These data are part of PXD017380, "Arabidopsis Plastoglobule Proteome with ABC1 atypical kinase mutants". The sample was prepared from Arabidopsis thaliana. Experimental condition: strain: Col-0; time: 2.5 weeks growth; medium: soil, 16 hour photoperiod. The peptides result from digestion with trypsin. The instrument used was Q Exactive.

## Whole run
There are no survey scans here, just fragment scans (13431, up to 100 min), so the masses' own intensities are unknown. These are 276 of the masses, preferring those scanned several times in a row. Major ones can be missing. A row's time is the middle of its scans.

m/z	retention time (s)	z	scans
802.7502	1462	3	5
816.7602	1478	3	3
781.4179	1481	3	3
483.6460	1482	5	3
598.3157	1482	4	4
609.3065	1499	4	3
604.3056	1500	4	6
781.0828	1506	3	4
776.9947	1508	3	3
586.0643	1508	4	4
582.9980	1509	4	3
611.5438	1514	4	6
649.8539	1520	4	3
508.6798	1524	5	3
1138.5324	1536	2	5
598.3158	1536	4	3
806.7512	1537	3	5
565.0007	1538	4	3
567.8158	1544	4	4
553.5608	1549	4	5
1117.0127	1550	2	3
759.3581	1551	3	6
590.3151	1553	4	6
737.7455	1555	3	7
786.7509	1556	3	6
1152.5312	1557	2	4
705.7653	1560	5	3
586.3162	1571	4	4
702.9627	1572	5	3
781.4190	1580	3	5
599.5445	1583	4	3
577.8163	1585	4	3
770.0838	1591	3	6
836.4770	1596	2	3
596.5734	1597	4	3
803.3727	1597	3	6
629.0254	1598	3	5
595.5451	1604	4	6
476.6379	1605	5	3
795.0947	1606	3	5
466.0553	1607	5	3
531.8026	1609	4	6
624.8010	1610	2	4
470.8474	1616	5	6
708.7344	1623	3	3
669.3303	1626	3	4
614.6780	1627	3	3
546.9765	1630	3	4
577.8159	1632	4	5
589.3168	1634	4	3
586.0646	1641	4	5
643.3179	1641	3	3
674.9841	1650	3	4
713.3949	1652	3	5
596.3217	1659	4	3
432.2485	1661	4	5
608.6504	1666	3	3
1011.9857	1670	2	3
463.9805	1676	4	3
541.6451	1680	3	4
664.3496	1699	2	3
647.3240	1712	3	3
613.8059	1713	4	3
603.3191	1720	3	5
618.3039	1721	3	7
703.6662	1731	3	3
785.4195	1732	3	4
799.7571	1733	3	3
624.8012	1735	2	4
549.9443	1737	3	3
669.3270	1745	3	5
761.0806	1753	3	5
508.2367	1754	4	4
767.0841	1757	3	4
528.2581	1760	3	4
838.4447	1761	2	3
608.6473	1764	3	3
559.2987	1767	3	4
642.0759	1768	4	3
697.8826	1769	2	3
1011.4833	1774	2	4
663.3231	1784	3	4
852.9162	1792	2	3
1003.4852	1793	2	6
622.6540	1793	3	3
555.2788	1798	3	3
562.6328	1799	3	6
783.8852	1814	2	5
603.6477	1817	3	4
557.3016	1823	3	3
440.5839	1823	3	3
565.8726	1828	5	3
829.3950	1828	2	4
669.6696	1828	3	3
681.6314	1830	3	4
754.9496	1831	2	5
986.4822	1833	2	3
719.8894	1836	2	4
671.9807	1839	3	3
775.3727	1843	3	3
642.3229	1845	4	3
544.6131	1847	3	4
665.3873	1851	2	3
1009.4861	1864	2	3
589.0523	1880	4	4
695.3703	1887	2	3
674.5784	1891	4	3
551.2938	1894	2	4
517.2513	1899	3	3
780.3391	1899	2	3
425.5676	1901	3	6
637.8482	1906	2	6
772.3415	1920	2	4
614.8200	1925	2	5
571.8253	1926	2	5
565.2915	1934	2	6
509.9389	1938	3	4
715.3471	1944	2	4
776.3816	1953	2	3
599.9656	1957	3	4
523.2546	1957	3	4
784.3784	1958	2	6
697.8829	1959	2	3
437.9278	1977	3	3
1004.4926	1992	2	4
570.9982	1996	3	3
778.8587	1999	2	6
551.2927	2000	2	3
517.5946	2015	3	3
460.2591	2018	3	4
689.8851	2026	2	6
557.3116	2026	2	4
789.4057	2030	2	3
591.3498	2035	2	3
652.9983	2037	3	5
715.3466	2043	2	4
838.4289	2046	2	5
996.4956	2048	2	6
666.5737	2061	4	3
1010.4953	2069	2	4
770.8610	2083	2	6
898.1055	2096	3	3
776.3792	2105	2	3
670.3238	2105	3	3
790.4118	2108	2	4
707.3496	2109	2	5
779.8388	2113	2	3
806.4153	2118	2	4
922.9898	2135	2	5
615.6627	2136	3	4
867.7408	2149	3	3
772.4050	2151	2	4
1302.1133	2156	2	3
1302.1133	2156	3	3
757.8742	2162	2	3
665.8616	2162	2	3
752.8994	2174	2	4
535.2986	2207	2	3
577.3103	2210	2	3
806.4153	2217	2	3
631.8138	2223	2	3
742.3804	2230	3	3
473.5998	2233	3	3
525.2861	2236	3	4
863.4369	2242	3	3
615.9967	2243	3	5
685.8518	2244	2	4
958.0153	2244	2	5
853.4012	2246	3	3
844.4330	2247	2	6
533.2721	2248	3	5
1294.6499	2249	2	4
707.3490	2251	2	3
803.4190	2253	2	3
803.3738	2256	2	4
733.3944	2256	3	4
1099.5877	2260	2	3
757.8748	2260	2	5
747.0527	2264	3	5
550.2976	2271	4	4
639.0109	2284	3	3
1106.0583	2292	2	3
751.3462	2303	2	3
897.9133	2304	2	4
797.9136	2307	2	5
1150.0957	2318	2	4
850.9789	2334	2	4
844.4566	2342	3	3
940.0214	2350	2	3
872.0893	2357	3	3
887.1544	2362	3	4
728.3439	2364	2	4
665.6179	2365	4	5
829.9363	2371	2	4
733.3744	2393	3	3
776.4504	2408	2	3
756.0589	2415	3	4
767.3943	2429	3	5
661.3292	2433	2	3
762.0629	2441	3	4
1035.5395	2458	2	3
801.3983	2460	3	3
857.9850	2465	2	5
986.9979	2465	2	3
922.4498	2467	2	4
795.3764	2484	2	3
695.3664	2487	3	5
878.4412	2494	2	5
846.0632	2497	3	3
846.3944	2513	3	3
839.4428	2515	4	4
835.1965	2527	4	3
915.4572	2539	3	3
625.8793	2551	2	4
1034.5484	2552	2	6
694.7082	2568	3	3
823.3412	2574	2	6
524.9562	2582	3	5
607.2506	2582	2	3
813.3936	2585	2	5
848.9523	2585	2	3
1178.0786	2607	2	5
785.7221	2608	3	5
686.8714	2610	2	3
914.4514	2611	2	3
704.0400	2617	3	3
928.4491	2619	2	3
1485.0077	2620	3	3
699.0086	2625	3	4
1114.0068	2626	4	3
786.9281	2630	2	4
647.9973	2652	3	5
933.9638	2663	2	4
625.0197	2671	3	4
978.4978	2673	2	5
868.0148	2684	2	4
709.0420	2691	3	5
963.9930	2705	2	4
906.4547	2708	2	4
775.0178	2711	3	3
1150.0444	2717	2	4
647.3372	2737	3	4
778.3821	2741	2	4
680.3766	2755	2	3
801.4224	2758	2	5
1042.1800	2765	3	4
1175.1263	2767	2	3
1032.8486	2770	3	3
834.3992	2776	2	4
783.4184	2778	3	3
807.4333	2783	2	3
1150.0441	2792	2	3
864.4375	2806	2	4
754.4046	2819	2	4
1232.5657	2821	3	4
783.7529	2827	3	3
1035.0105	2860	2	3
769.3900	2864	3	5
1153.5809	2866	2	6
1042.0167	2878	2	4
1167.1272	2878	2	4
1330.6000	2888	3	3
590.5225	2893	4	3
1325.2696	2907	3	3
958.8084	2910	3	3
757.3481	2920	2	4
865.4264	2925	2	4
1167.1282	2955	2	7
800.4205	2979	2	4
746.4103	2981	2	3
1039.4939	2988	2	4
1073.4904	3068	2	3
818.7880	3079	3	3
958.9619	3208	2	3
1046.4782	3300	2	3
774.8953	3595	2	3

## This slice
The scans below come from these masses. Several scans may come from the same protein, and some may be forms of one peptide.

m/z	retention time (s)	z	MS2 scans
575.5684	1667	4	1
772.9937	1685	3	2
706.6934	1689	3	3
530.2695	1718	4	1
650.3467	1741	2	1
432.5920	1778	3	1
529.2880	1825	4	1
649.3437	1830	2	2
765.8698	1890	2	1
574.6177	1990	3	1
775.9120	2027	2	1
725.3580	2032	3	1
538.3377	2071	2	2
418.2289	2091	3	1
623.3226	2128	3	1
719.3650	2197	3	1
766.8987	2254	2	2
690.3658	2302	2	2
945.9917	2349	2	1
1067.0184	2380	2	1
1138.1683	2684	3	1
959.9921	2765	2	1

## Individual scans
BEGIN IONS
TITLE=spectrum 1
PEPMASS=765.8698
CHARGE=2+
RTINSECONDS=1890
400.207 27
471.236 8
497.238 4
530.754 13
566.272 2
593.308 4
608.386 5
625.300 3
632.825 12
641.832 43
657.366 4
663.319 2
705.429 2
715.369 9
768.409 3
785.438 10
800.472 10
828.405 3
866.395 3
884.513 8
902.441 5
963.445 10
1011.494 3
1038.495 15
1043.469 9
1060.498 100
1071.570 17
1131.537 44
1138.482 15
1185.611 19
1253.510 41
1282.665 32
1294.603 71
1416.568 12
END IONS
Identified fragments:
566.27 y5
866.40 y7 +WN
963.45 y8 +P
1060.50 y9 +P
530.75 y9++
1131.54 y10 +A
1294.60 y11 +Y
471.24 b4
1043.47 y9-NH3
Interpretation: VHYAPPWNYNGGR, very high
From: hypothetical protein (At3g60810, A0A384LPW6)

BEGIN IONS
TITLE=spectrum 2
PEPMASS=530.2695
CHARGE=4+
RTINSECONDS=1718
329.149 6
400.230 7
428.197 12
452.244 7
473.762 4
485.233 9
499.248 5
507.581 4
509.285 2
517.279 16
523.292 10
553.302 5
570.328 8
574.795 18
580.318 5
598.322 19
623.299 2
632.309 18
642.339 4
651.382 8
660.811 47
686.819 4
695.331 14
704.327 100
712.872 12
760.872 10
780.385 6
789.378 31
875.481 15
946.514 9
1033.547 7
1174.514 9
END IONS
Identified fragments:
452.24 y4
523.29 y5 +A
651.38 y6 +K
875.48 y8 +SH
946.51 y9 +A
473.76 y9++
1033.55 y10 +S
517.28 y10++
574.80 y11++ +D
632.31 y12++ +D
660.81 y13++ +G
704.33 y14++ +S
760.87 y15++ +I
507.58 y15+++
789.38 y16++ +G
329.15 b4
598.32 b7 +VIG
623.30 y12-H2O++
695.33 y14-H2O++
780.39 y16-H2O++
580.32 b7-H2O
570.33 a7
Interpretation: AGAEVIGISGDDSASHKAFASK, very high
From: Peroxiredoxin Q, chloroplastic (PRXQ, Q9LU86)

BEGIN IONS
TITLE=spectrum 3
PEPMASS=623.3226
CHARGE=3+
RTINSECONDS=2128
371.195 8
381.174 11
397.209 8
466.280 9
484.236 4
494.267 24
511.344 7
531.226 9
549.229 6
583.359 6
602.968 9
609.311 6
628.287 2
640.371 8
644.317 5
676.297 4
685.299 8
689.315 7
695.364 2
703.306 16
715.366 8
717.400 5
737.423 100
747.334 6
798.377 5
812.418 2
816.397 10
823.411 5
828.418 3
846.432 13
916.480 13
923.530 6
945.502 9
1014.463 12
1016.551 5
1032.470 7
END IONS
Identified fragments:
640.37 y6
737.42 y7 +P
923.53 y9 +SV
549.23 b6
703.31 b8 +PG
816.40 b9 +I
1032.47 b11 +ES
695.36 y14-NH3++
531.23 b6-H2O
628.29 b7-H2O
685.30 b8-H2O
798.38 b9-H2O
1014.46 b11-H2O
397.21 int PGIE
494.27 int PGPEL
Interpretation: GLM[Oxidation]SGSPGIESVPGPELPK, high
From: Uncharacterized protein (At2g03420, A0A654ET57)

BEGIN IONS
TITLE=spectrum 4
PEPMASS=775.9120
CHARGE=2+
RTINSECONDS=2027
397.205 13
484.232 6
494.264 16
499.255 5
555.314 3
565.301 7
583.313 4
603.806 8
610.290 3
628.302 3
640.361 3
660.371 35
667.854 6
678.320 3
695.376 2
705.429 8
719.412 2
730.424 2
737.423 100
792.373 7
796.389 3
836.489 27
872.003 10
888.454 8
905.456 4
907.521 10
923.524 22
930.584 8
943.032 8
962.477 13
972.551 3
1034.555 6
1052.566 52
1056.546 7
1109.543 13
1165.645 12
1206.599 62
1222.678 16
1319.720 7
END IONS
Compared with scan 3, this peptide measures about 317.14 Da lighter. Recurring here: scan 3's y6, y7 and y9. Shifted by that mass: that scan's b9 to 499.26 (b6 here).
Identified fragments:
640.36 y6
737.42 y7 +P
836.49 y8 +V
923.52 y9 +S
1052.57 y10 +E
1165.65 y11 +I
1222.68 y12 +G
1319.72 y13 +P
660.37 y13++
499.26 b6
628.30 b7 +E
719.41 y7-H2O
1034.56 y10-H2O
695.38 y14-NH3++
610.29 b7-H2O
796.39 b9-H2O
494.26 int PGPEL
583.31 int PGIESV
Interpretation: SGSPGIESVPGPELPK, very high
From: Uncharacterized protein (At2g03420, A0A654ET57)

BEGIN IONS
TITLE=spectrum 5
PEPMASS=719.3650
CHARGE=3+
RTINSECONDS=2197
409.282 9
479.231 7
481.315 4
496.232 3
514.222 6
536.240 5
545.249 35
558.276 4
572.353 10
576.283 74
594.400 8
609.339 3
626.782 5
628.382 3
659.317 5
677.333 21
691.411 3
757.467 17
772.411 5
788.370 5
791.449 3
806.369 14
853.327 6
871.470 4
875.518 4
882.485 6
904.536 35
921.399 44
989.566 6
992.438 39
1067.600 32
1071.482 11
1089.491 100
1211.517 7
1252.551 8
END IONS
Identified fragments:
479.23 y4
576.28 y5 +P
677.33 y6 +T
806.37 y7 +E
921.40 y8 +D
992.44 y9 +A
1089.49 y10 +P
545.25 y10++
1252.55 y11 +Y
626.78 y11++
481.32 b5
594.40 b6 +L
757.47 b7 +Y
904.54 b8 +F
1067.60 b9 +Y
558.28 y5-H2O
659.32 y6-H2O
788.37 y7-H2O
1071.48 y10-H2O
536.24 y10-H2O++
609.34 b11-H2O++
409.28 int PVVL
Interpretation: GKPVVLYFYPADETPGC[Propionamide]TK, moderate
From: Peroxiredoxin Q, chloroplastic (PRXQ, Q9LU86), if the peptide is right

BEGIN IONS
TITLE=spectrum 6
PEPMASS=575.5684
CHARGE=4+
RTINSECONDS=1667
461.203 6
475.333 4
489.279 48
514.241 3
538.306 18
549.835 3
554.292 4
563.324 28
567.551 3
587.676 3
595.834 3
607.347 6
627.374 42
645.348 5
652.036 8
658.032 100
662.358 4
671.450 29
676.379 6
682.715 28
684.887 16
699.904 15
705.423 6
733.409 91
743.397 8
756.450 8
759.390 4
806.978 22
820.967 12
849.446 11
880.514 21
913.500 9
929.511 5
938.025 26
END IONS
Identified fragments:
475.33 y4
671.45 y6 +PV
549.84 y10++
607.35 y11++ +D
699.90 y12++ +K[Carbamidomethyl]
756.45 y13++ +L
806.98 y14++ +T
880.51 y15++ +F
938.03 y16++ +D
658.03 y17+++ +P
929.51 y16-NH3++
461.20 int PDFT
Interpretation: GQAAPDFTLK[Carbamidomethyl]DQNGKPVSLKK, moderate
From: Peroxiredoxin Q, chloroplastic (PRXQ, Q9LU86), if the peptide is right

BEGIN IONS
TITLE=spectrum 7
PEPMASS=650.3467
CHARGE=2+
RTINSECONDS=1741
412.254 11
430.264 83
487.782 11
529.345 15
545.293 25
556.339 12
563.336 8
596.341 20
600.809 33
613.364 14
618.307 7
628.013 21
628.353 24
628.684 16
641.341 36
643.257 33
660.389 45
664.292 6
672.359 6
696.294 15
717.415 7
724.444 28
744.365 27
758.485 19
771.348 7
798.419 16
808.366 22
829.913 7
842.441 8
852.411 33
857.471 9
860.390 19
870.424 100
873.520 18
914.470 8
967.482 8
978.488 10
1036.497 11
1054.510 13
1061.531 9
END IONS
Identified fragments:
430.26 y4
529.35 y5 +V
758.49 y7 +TK
873.52 y8 +D
487.78 y9++ +T
545.29 y10++ +D
643.26 b6
771.35 b7 +K
870.42 b8 +V
967.48 b9 +P
1054.51 b10 +S
412.25 y4-H2O
852.41 b8-H2O
1036.50 b10-H2O
641.34 parent-H2O++
Interpretation: [Gln->pyro-Glu]-QVDTDTKVPSKV, very high
From: Cytochrome oxidase assembly protein (At2g43780, A0A1P8AZ61)

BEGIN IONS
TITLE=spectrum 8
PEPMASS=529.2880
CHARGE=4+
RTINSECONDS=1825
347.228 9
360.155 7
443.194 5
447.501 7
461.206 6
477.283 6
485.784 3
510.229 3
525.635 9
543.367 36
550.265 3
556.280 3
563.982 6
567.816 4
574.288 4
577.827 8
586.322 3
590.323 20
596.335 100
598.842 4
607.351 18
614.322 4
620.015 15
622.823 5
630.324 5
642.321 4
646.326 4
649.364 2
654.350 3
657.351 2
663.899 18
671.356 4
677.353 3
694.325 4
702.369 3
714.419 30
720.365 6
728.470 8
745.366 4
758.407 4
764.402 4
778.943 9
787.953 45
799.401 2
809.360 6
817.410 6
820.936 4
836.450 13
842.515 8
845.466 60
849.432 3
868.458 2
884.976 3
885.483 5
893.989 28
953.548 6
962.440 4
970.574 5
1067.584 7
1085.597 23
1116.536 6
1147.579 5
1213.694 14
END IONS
Identified fragments:
347.23 y3 +SLK
728.47 y7
842.52 y8 +N
970.57 y9 +Q
485.78 y9++
1085.60 y10 +D
1213.69 y11 +K
607.35 y11++
663.90 y12++ +L
714.42 y13++ +T
787.95 y14++ +F
525.64 y14+++
845.47 y15++ +D
563.98 y15+++
893.99 y16++ +P
596.34 y16+++
620.02 y17+++ +A
953.55 y9-NH3
477.28 y9-NH3++
1067.58 y10-H2O
598.84 y11-NH3++
778.94 y14-H2O++
836.45 y15-H2O++
884.98 y16-H2O++
885.48 y16-NH3++
360.16 int PDF
461.21 int PDFT
574.29 int PDFTL
Interpretation: GQAAPDFTLKDQNGKPVSLK, very high
From: Peroxiredoxin Q, chloroplastic (PRXQ, Q9LU86)

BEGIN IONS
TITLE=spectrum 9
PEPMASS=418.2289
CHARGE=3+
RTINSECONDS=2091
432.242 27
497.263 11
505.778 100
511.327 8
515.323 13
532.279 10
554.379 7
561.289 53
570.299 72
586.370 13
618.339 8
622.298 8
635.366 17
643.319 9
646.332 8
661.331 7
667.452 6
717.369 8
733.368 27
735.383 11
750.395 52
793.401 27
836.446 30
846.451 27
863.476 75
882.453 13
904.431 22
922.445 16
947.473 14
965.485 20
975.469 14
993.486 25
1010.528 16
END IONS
Identified fragments:
635.37 y5
750.40 y6 +D
863.48 y7 +L
432.24 y7++
505.78 y8++ +F
570.30 y9++ +E
618.34 y5-NH3
733.37 y6-NH3
846.45 y7-NH3
497.26 y8-NH3++
561.29 y9-H2O++
Interpretation: IEFLDRFNAK, very high
From: Uncharacterized protein (At2g03420, A0A654ET57)

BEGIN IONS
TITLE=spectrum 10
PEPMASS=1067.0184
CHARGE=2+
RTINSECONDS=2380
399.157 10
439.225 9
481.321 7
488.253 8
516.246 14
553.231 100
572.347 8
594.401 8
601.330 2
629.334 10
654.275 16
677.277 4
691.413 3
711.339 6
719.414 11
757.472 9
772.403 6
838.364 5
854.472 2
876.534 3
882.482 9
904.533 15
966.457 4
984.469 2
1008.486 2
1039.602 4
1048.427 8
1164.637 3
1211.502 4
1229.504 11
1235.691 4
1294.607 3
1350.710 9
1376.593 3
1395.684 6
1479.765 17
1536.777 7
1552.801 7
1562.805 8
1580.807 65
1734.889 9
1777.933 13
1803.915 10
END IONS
Identified fragments:
399.16 y3 +C[Trioxidation]TK
553.23 y5 +PG
654.28 y6 +T
1229.50 y11
1376.59 y12 +F
481.32 b5
594.40 b6 +L
757.47 b7 +Y
904.53 b8 +F
1164.64 b10 +YP
1235.69 b11 +A
1350.71 b12 +D
1479.77 b13 +E
1580.81 b14 +T
1734.89 b16 +PG
1048.43 y10-H2O
1211.50 y11-H2O
1562.81 b14-H2O
876.53 a8
572.35 int PVVLY
719.41 int PVVLYF
Interpretation: GKPVVLYFYPADETPGC[Trioxidation]TK, high
From: Peroxiredoxin Q, chloroplastic (PRXQ, Q9LU86)

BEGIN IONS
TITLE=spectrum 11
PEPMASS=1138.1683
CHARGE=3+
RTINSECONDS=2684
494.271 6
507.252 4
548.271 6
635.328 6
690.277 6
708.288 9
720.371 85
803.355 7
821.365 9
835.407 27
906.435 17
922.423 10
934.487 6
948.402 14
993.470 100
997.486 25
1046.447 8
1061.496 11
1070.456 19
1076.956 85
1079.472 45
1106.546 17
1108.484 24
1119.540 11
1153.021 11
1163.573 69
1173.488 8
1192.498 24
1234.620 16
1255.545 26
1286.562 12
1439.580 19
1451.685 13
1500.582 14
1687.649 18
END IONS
Identified fragments: none
Interpretation: no peptide assigned

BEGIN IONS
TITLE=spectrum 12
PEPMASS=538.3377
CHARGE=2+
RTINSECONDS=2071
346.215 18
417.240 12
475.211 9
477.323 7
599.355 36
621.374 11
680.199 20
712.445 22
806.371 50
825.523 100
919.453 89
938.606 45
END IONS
Identified fragments:
599.36 y5
712.45 y6 +L
825.52 y7 +L
938.61 y8 +L
477.32 b4
Interpretation: HLLLLTHTK, moderate / HLLLPVIDR, very low
Different peptides fit this precursor.

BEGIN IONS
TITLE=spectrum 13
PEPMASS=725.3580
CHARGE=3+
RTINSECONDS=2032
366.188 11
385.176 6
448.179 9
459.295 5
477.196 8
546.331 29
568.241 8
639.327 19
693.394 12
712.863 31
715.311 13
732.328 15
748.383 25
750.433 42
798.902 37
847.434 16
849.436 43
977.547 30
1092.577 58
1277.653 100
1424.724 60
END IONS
Identified fragments:
459.30 y4
546.33 y5 +S
693.39 y6 +F
977.55 y9 +LNG
1092.58 y10 +D
1277.65 y12 +GQ
639.33 y12++
1424.72 y13 +F
712.86 y13++
748.38 y14++ +A
798.90 y15++ +T
849.44 y16++ +T
847.43 y8-NH3
732.33 b7-H2O
Interpretation: FSNQTTAFGQDLNGFSSKPK, very high
From: hypothetical protein (AT9943_LOCUS16841, A0A7G2F151)

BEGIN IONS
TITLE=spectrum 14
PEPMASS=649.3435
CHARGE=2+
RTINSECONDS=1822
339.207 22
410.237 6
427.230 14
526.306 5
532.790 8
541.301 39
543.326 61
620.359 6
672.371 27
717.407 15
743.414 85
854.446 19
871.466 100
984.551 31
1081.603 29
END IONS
Identified fragments:
543.33 y5
672.37 y6 +E
871.47 y8 +QA
984.55 y9 +L
1081.60 y10 +P
541.30 y10++
854.45 y8-NH3
427.23 y8-H2O++
532.79 y10-NH3++
Interpretation: TDPLQAEPGTIR, very high
From: Nucleoside diphosphate kinase II, chloroplastic (NDPK2, O64903)

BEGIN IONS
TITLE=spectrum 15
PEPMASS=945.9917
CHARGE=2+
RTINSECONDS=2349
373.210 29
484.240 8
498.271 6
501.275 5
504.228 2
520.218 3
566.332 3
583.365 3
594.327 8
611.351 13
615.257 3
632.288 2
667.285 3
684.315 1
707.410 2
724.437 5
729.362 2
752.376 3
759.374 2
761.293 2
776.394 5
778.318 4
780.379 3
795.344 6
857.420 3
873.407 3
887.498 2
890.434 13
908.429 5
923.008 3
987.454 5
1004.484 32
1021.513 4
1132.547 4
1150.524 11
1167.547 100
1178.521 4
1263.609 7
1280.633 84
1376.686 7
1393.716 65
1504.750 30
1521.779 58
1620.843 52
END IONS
Identified fragments:
373.21 y3 +PEK
501.28 y4 +Q
776.39 y6 +QF
890.43 y7 +N
1004.48 y8 +N
1167.55 y9 +Y
1280.63 y10 +I
1393.72 y11 +L
1521.78 y12 +Q
1620.84 y13 +V
498.27 b5
611.35 b6 +L
724.44 b7 +I
887.50 b8 +Y
484.24 y4-NH3
759.37 y6-NH3
873.41 y7-NH3
987.45 y8-NH3
1150.52 y9-NH3
1263.61 y10-NH3
1376.69 y11-NH3
1504.75 y12-NH3
752.38 y12-H2O++
594.33 b6-NH3
707.41 b7-NH3
520.22 int YNNQ
Interpretation: NGVVQLIYNNQFQPEK, very high
From: Peroxiredoxin Q, chloroplastic (PRXQ, Q9LU86)

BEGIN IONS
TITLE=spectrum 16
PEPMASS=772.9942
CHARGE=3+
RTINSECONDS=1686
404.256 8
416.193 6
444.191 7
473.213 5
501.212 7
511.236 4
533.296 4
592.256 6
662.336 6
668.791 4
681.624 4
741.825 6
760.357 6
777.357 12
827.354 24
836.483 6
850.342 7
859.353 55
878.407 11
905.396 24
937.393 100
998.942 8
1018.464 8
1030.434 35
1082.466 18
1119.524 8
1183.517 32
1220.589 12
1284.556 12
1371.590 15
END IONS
Identified fragments: none
Interpretation: unassigned

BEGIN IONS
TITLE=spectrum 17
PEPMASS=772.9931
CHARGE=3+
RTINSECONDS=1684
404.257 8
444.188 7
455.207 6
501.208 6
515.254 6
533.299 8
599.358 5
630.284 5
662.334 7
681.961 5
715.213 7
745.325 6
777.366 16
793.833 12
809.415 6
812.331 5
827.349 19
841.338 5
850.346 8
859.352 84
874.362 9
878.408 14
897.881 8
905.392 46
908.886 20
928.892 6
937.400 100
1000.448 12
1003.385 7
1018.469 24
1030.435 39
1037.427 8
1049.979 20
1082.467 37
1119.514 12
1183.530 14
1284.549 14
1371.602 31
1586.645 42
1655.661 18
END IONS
Identified fragments: none
Interpretation: none found

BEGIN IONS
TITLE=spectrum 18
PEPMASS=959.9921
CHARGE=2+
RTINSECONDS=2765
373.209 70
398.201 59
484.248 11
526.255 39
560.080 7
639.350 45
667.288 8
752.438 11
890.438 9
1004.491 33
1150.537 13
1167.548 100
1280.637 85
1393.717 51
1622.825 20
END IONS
Identified fragments:
373.21 y3 +PEK
890.44 y7
1004.49 y8 +N
1167.55 y9 +Y
1280.64 y10 +I
1393.72 y11 +L
398.20 b4
526.26 b5 +Q
639.35 b6 +L
752.44 b7 +I
484.25 y4-NH3
1150.54 y9-NH3
Interpretation: [Formyl]-NGVVQLIYNNQFQPEK, low
From: Peroxiredoxin Q, chloroplastic (PRXQ, Q9LU86), if the peptide is right

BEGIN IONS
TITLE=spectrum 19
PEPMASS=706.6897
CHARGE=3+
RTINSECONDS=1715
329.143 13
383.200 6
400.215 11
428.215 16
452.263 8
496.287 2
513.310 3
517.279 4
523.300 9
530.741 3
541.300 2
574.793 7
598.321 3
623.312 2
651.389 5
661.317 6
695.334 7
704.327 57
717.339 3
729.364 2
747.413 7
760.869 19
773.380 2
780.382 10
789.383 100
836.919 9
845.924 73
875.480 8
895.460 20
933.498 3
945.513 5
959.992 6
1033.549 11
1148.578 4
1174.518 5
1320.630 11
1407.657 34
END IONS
Same neutral mass as scan 2, at another charge and at about the same time. Shared peaks include scan 2's y6, y8, y10, y10++, y11++, y14++, y15++ and y16++.
Identified fragments:
651.39 y6
875.48 y8 +SH
1033.55 y10 +SA
517.28 y10++
1148.58 y11 +D
574.79 y11++
1320.63 y13 +GD
1407.66 y14 +S
704.33 y14++
760.87 y15++ +I
789.38 y16++ +G
845.92 y17++ +I
895.46 y18++ +V
959.99 y19++ +E
329.14 b4
428.22 b5 +V
541.30 b6 +I
598.32 b7 +G
695.33 y14-H2O++
780.38 y16-H2O++
836.92 y17-H2O++
Interpretation: AGAEVIGISGDDSASHKAFASK, very high
From: Peroxiredoxin Q, chloroplastic (PRXQ, Q9LU86)

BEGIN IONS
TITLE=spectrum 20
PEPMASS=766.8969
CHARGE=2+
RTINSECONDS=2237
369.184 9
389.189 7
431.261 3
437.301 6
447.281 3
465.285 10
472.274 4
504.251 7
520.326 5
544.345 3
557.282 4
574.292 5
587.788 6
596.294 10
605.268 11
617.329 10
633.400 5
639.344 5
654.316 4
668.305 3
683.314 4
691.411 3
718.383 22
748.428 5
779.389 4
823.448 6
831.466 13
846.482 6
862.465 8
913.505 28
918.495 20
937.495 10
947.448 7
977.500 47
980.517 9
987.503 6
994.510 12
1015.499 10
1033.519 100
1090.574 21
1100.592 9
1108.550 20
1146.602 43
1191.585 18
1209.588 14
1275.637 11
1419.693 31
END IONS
Identified fragments:
504.25 y4
617.33 y5 +L
718.38 y6 +T
831.47 y7 +L
918.50 y8 +S
1033.52 y9 +S[Formyl]
1146.60 y10 +I
1275.64 y11 +E
1419.69 y13 +GS
1015.50 y9-H2O
369.18 b4-H2O
Interpretation: IGSEIS[Formyl]SLTLEEAR, high
From: Large ribosomal subunit protein bL12cz (RPL12A, P36210) (or a close relative)

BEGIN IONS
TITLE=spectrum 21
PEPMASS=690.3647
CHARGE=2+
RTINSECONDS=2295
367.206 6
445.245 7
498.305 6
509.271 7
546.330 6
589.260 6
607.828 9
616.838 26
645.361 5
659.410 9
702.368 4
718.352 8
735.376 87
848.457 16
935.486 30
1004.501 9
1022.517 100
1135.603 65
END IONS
Identified fragments:
509.27 y4
735.38 y6 +PE
848.46 y7 +L
935.49 y8 +S
1022.52 y9 +S
1135.60 y10 +L
616.84 y11++ +P
445.25 b4
645.36 b6 +SL
718.35 y6-NH3
1004.50 y9-H2O
607.83 y11-H2O++
589.26 int PENTF
Interpretation: FPLSSLPENTFK, very high
From: acid phosphatase (AT9943_LOCUS6141, A0A7G2E7W2)

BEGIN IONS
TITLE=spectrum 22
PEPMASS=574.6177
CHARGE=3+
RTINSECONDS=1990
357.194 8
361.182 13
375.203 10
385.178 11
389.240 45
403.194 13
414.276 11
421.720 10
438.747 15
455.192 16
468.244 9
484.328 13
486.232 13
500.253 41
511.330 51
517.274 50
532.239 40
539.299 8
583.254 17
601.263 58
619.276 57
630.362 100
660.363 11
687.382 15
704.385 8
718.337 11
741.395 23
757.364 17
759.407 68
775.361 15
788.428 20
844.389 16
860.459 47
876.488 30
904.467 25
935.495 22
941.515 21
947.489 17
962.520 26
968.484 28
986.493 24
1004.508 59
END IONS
Identified fragments:
517.27 y5
630.36 y6 +L
759.41 y7 +E
860.46 y8 +T
947.49 y9 +S
1004.51 y10 +G
403.19 b4
532.24 b5 +E
619.28 b6 +S
718.34 b7 +V
775.36 b8 +G
500.25 y5-NH3
741.40 y7-H2O
421.72 y8-H2O++
986.49 y10-H2O
601.26 b6-H2O
757.36 b8-H2O
844.39 b9-H2O
375.20 a4
Interpretation: PGTFESVGSTELQNAGK, very high
From: Rhodanese-like domain-containing protein 9, chloroplastic (STR9, O48529)

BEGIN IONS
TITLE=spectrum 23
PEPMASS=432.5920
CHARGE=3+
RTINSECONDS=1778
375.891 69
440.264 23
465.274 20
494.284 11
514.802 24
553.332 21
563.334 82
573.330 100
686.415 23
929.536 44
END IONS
Identified fragments:
573.33 y5
686.42 y6 +L
929.54 y8 +DK
465.27 y8++
514.80 y9++ +V
563.33 y10++ +P
375.89 y10+++
Interpretation: AVPVDKLPLESK, high
From: Large ribosomal subunit protein cL37 (PSRP5, Q9LER7)

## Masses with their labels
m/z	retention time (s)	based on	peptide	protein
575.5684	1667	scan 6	GQAAPDFTLK[Carbamidomethyl]DQNGKPVSLKK (uncertain)	PRXQ, if the peptide is right
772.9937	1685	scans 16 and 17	unassigned	-
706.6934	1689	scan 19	AGAEVIGISGDDSASHKAFASK	PRXQ
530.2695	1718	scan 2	AGAEVIGISGDDSASHKAFASK	PRXQ
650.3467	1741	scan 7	[Gln->pyro-Glu]-QVDTDTKVPSKV	Cytochrome oxidase assembly protein (A0A1P8AZ61)
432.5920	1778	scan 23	AVPVDKLPLESK	PSRP5
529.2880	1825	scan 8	GQAAPDFTLKDQNGKPVSLK	PRXQ
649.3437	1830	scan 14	TDPLQAEPGTIR	NDPK2
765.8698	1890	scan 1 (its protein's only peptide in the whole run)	VHYAPPWNYNGGR	hypothetical protein (A0A384LPW6) (rests on one peptide)
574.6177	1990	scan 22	PGTFESVGSTELQNAGK	STR9
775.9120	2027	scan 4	SGSPGIESVPGPELPK	Uncharacterized protein (A0A654ET57)
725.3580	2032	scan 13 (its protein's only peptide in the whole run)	FSNQTTAFGQDLNGFSSKPK	hypothetical protein (A0A7G2F151) (rests on one peptide)
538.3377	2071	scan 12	HLLLLTHTK (uncertain)	-
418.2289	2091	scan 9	IEFLDRFNAK	Uncharacterized protein (A0A654ET57)
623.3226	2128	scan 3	GLM[Oxidation]SGSPGIESVPGPELPK	Uncharacterized protein (A0A654ET57)
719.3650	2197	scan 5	GKPVVLYFYPADETPGC[Propionamide]TK (uncertain)	PRXQ, if the peptide is right
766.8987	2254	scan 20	IGSEIS[Formyl]SLTLEEAR	RPL12A (or a close relative)
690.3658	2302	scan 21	FPLSSLPENTFK	acid phosphatase (A0A7G2E7W2)
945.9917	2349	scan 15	NGVVQLIYNNQFQPEK	PRXQ
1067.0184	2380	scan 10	GKPVVLYFYPADETPGC[Trioxidation]TK	PRXQ
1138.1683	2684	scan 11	unassigned	-
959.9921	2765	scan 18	[Formyl]-NGVVQLIYNNQFQPEK (only a guess)	PRXQ, if the peptide is right

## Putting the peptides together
- Scans 2, 8, 10, 15 and 19: 4 peptides of Peroxiredoxin Q, chloroplastic (PRXQ, Q9LU86). These scans cover residues 72-91, 95-113, 128-149 and 189-204 of its 216 residues. Scans 5, 6 and 18 may belong here too.
- Scans 3, 4 and 9: 3 peptides of Uncharacterized protein (At2g03420, A0A654ET57). These scans cover residues 66-94 of its 170 residues.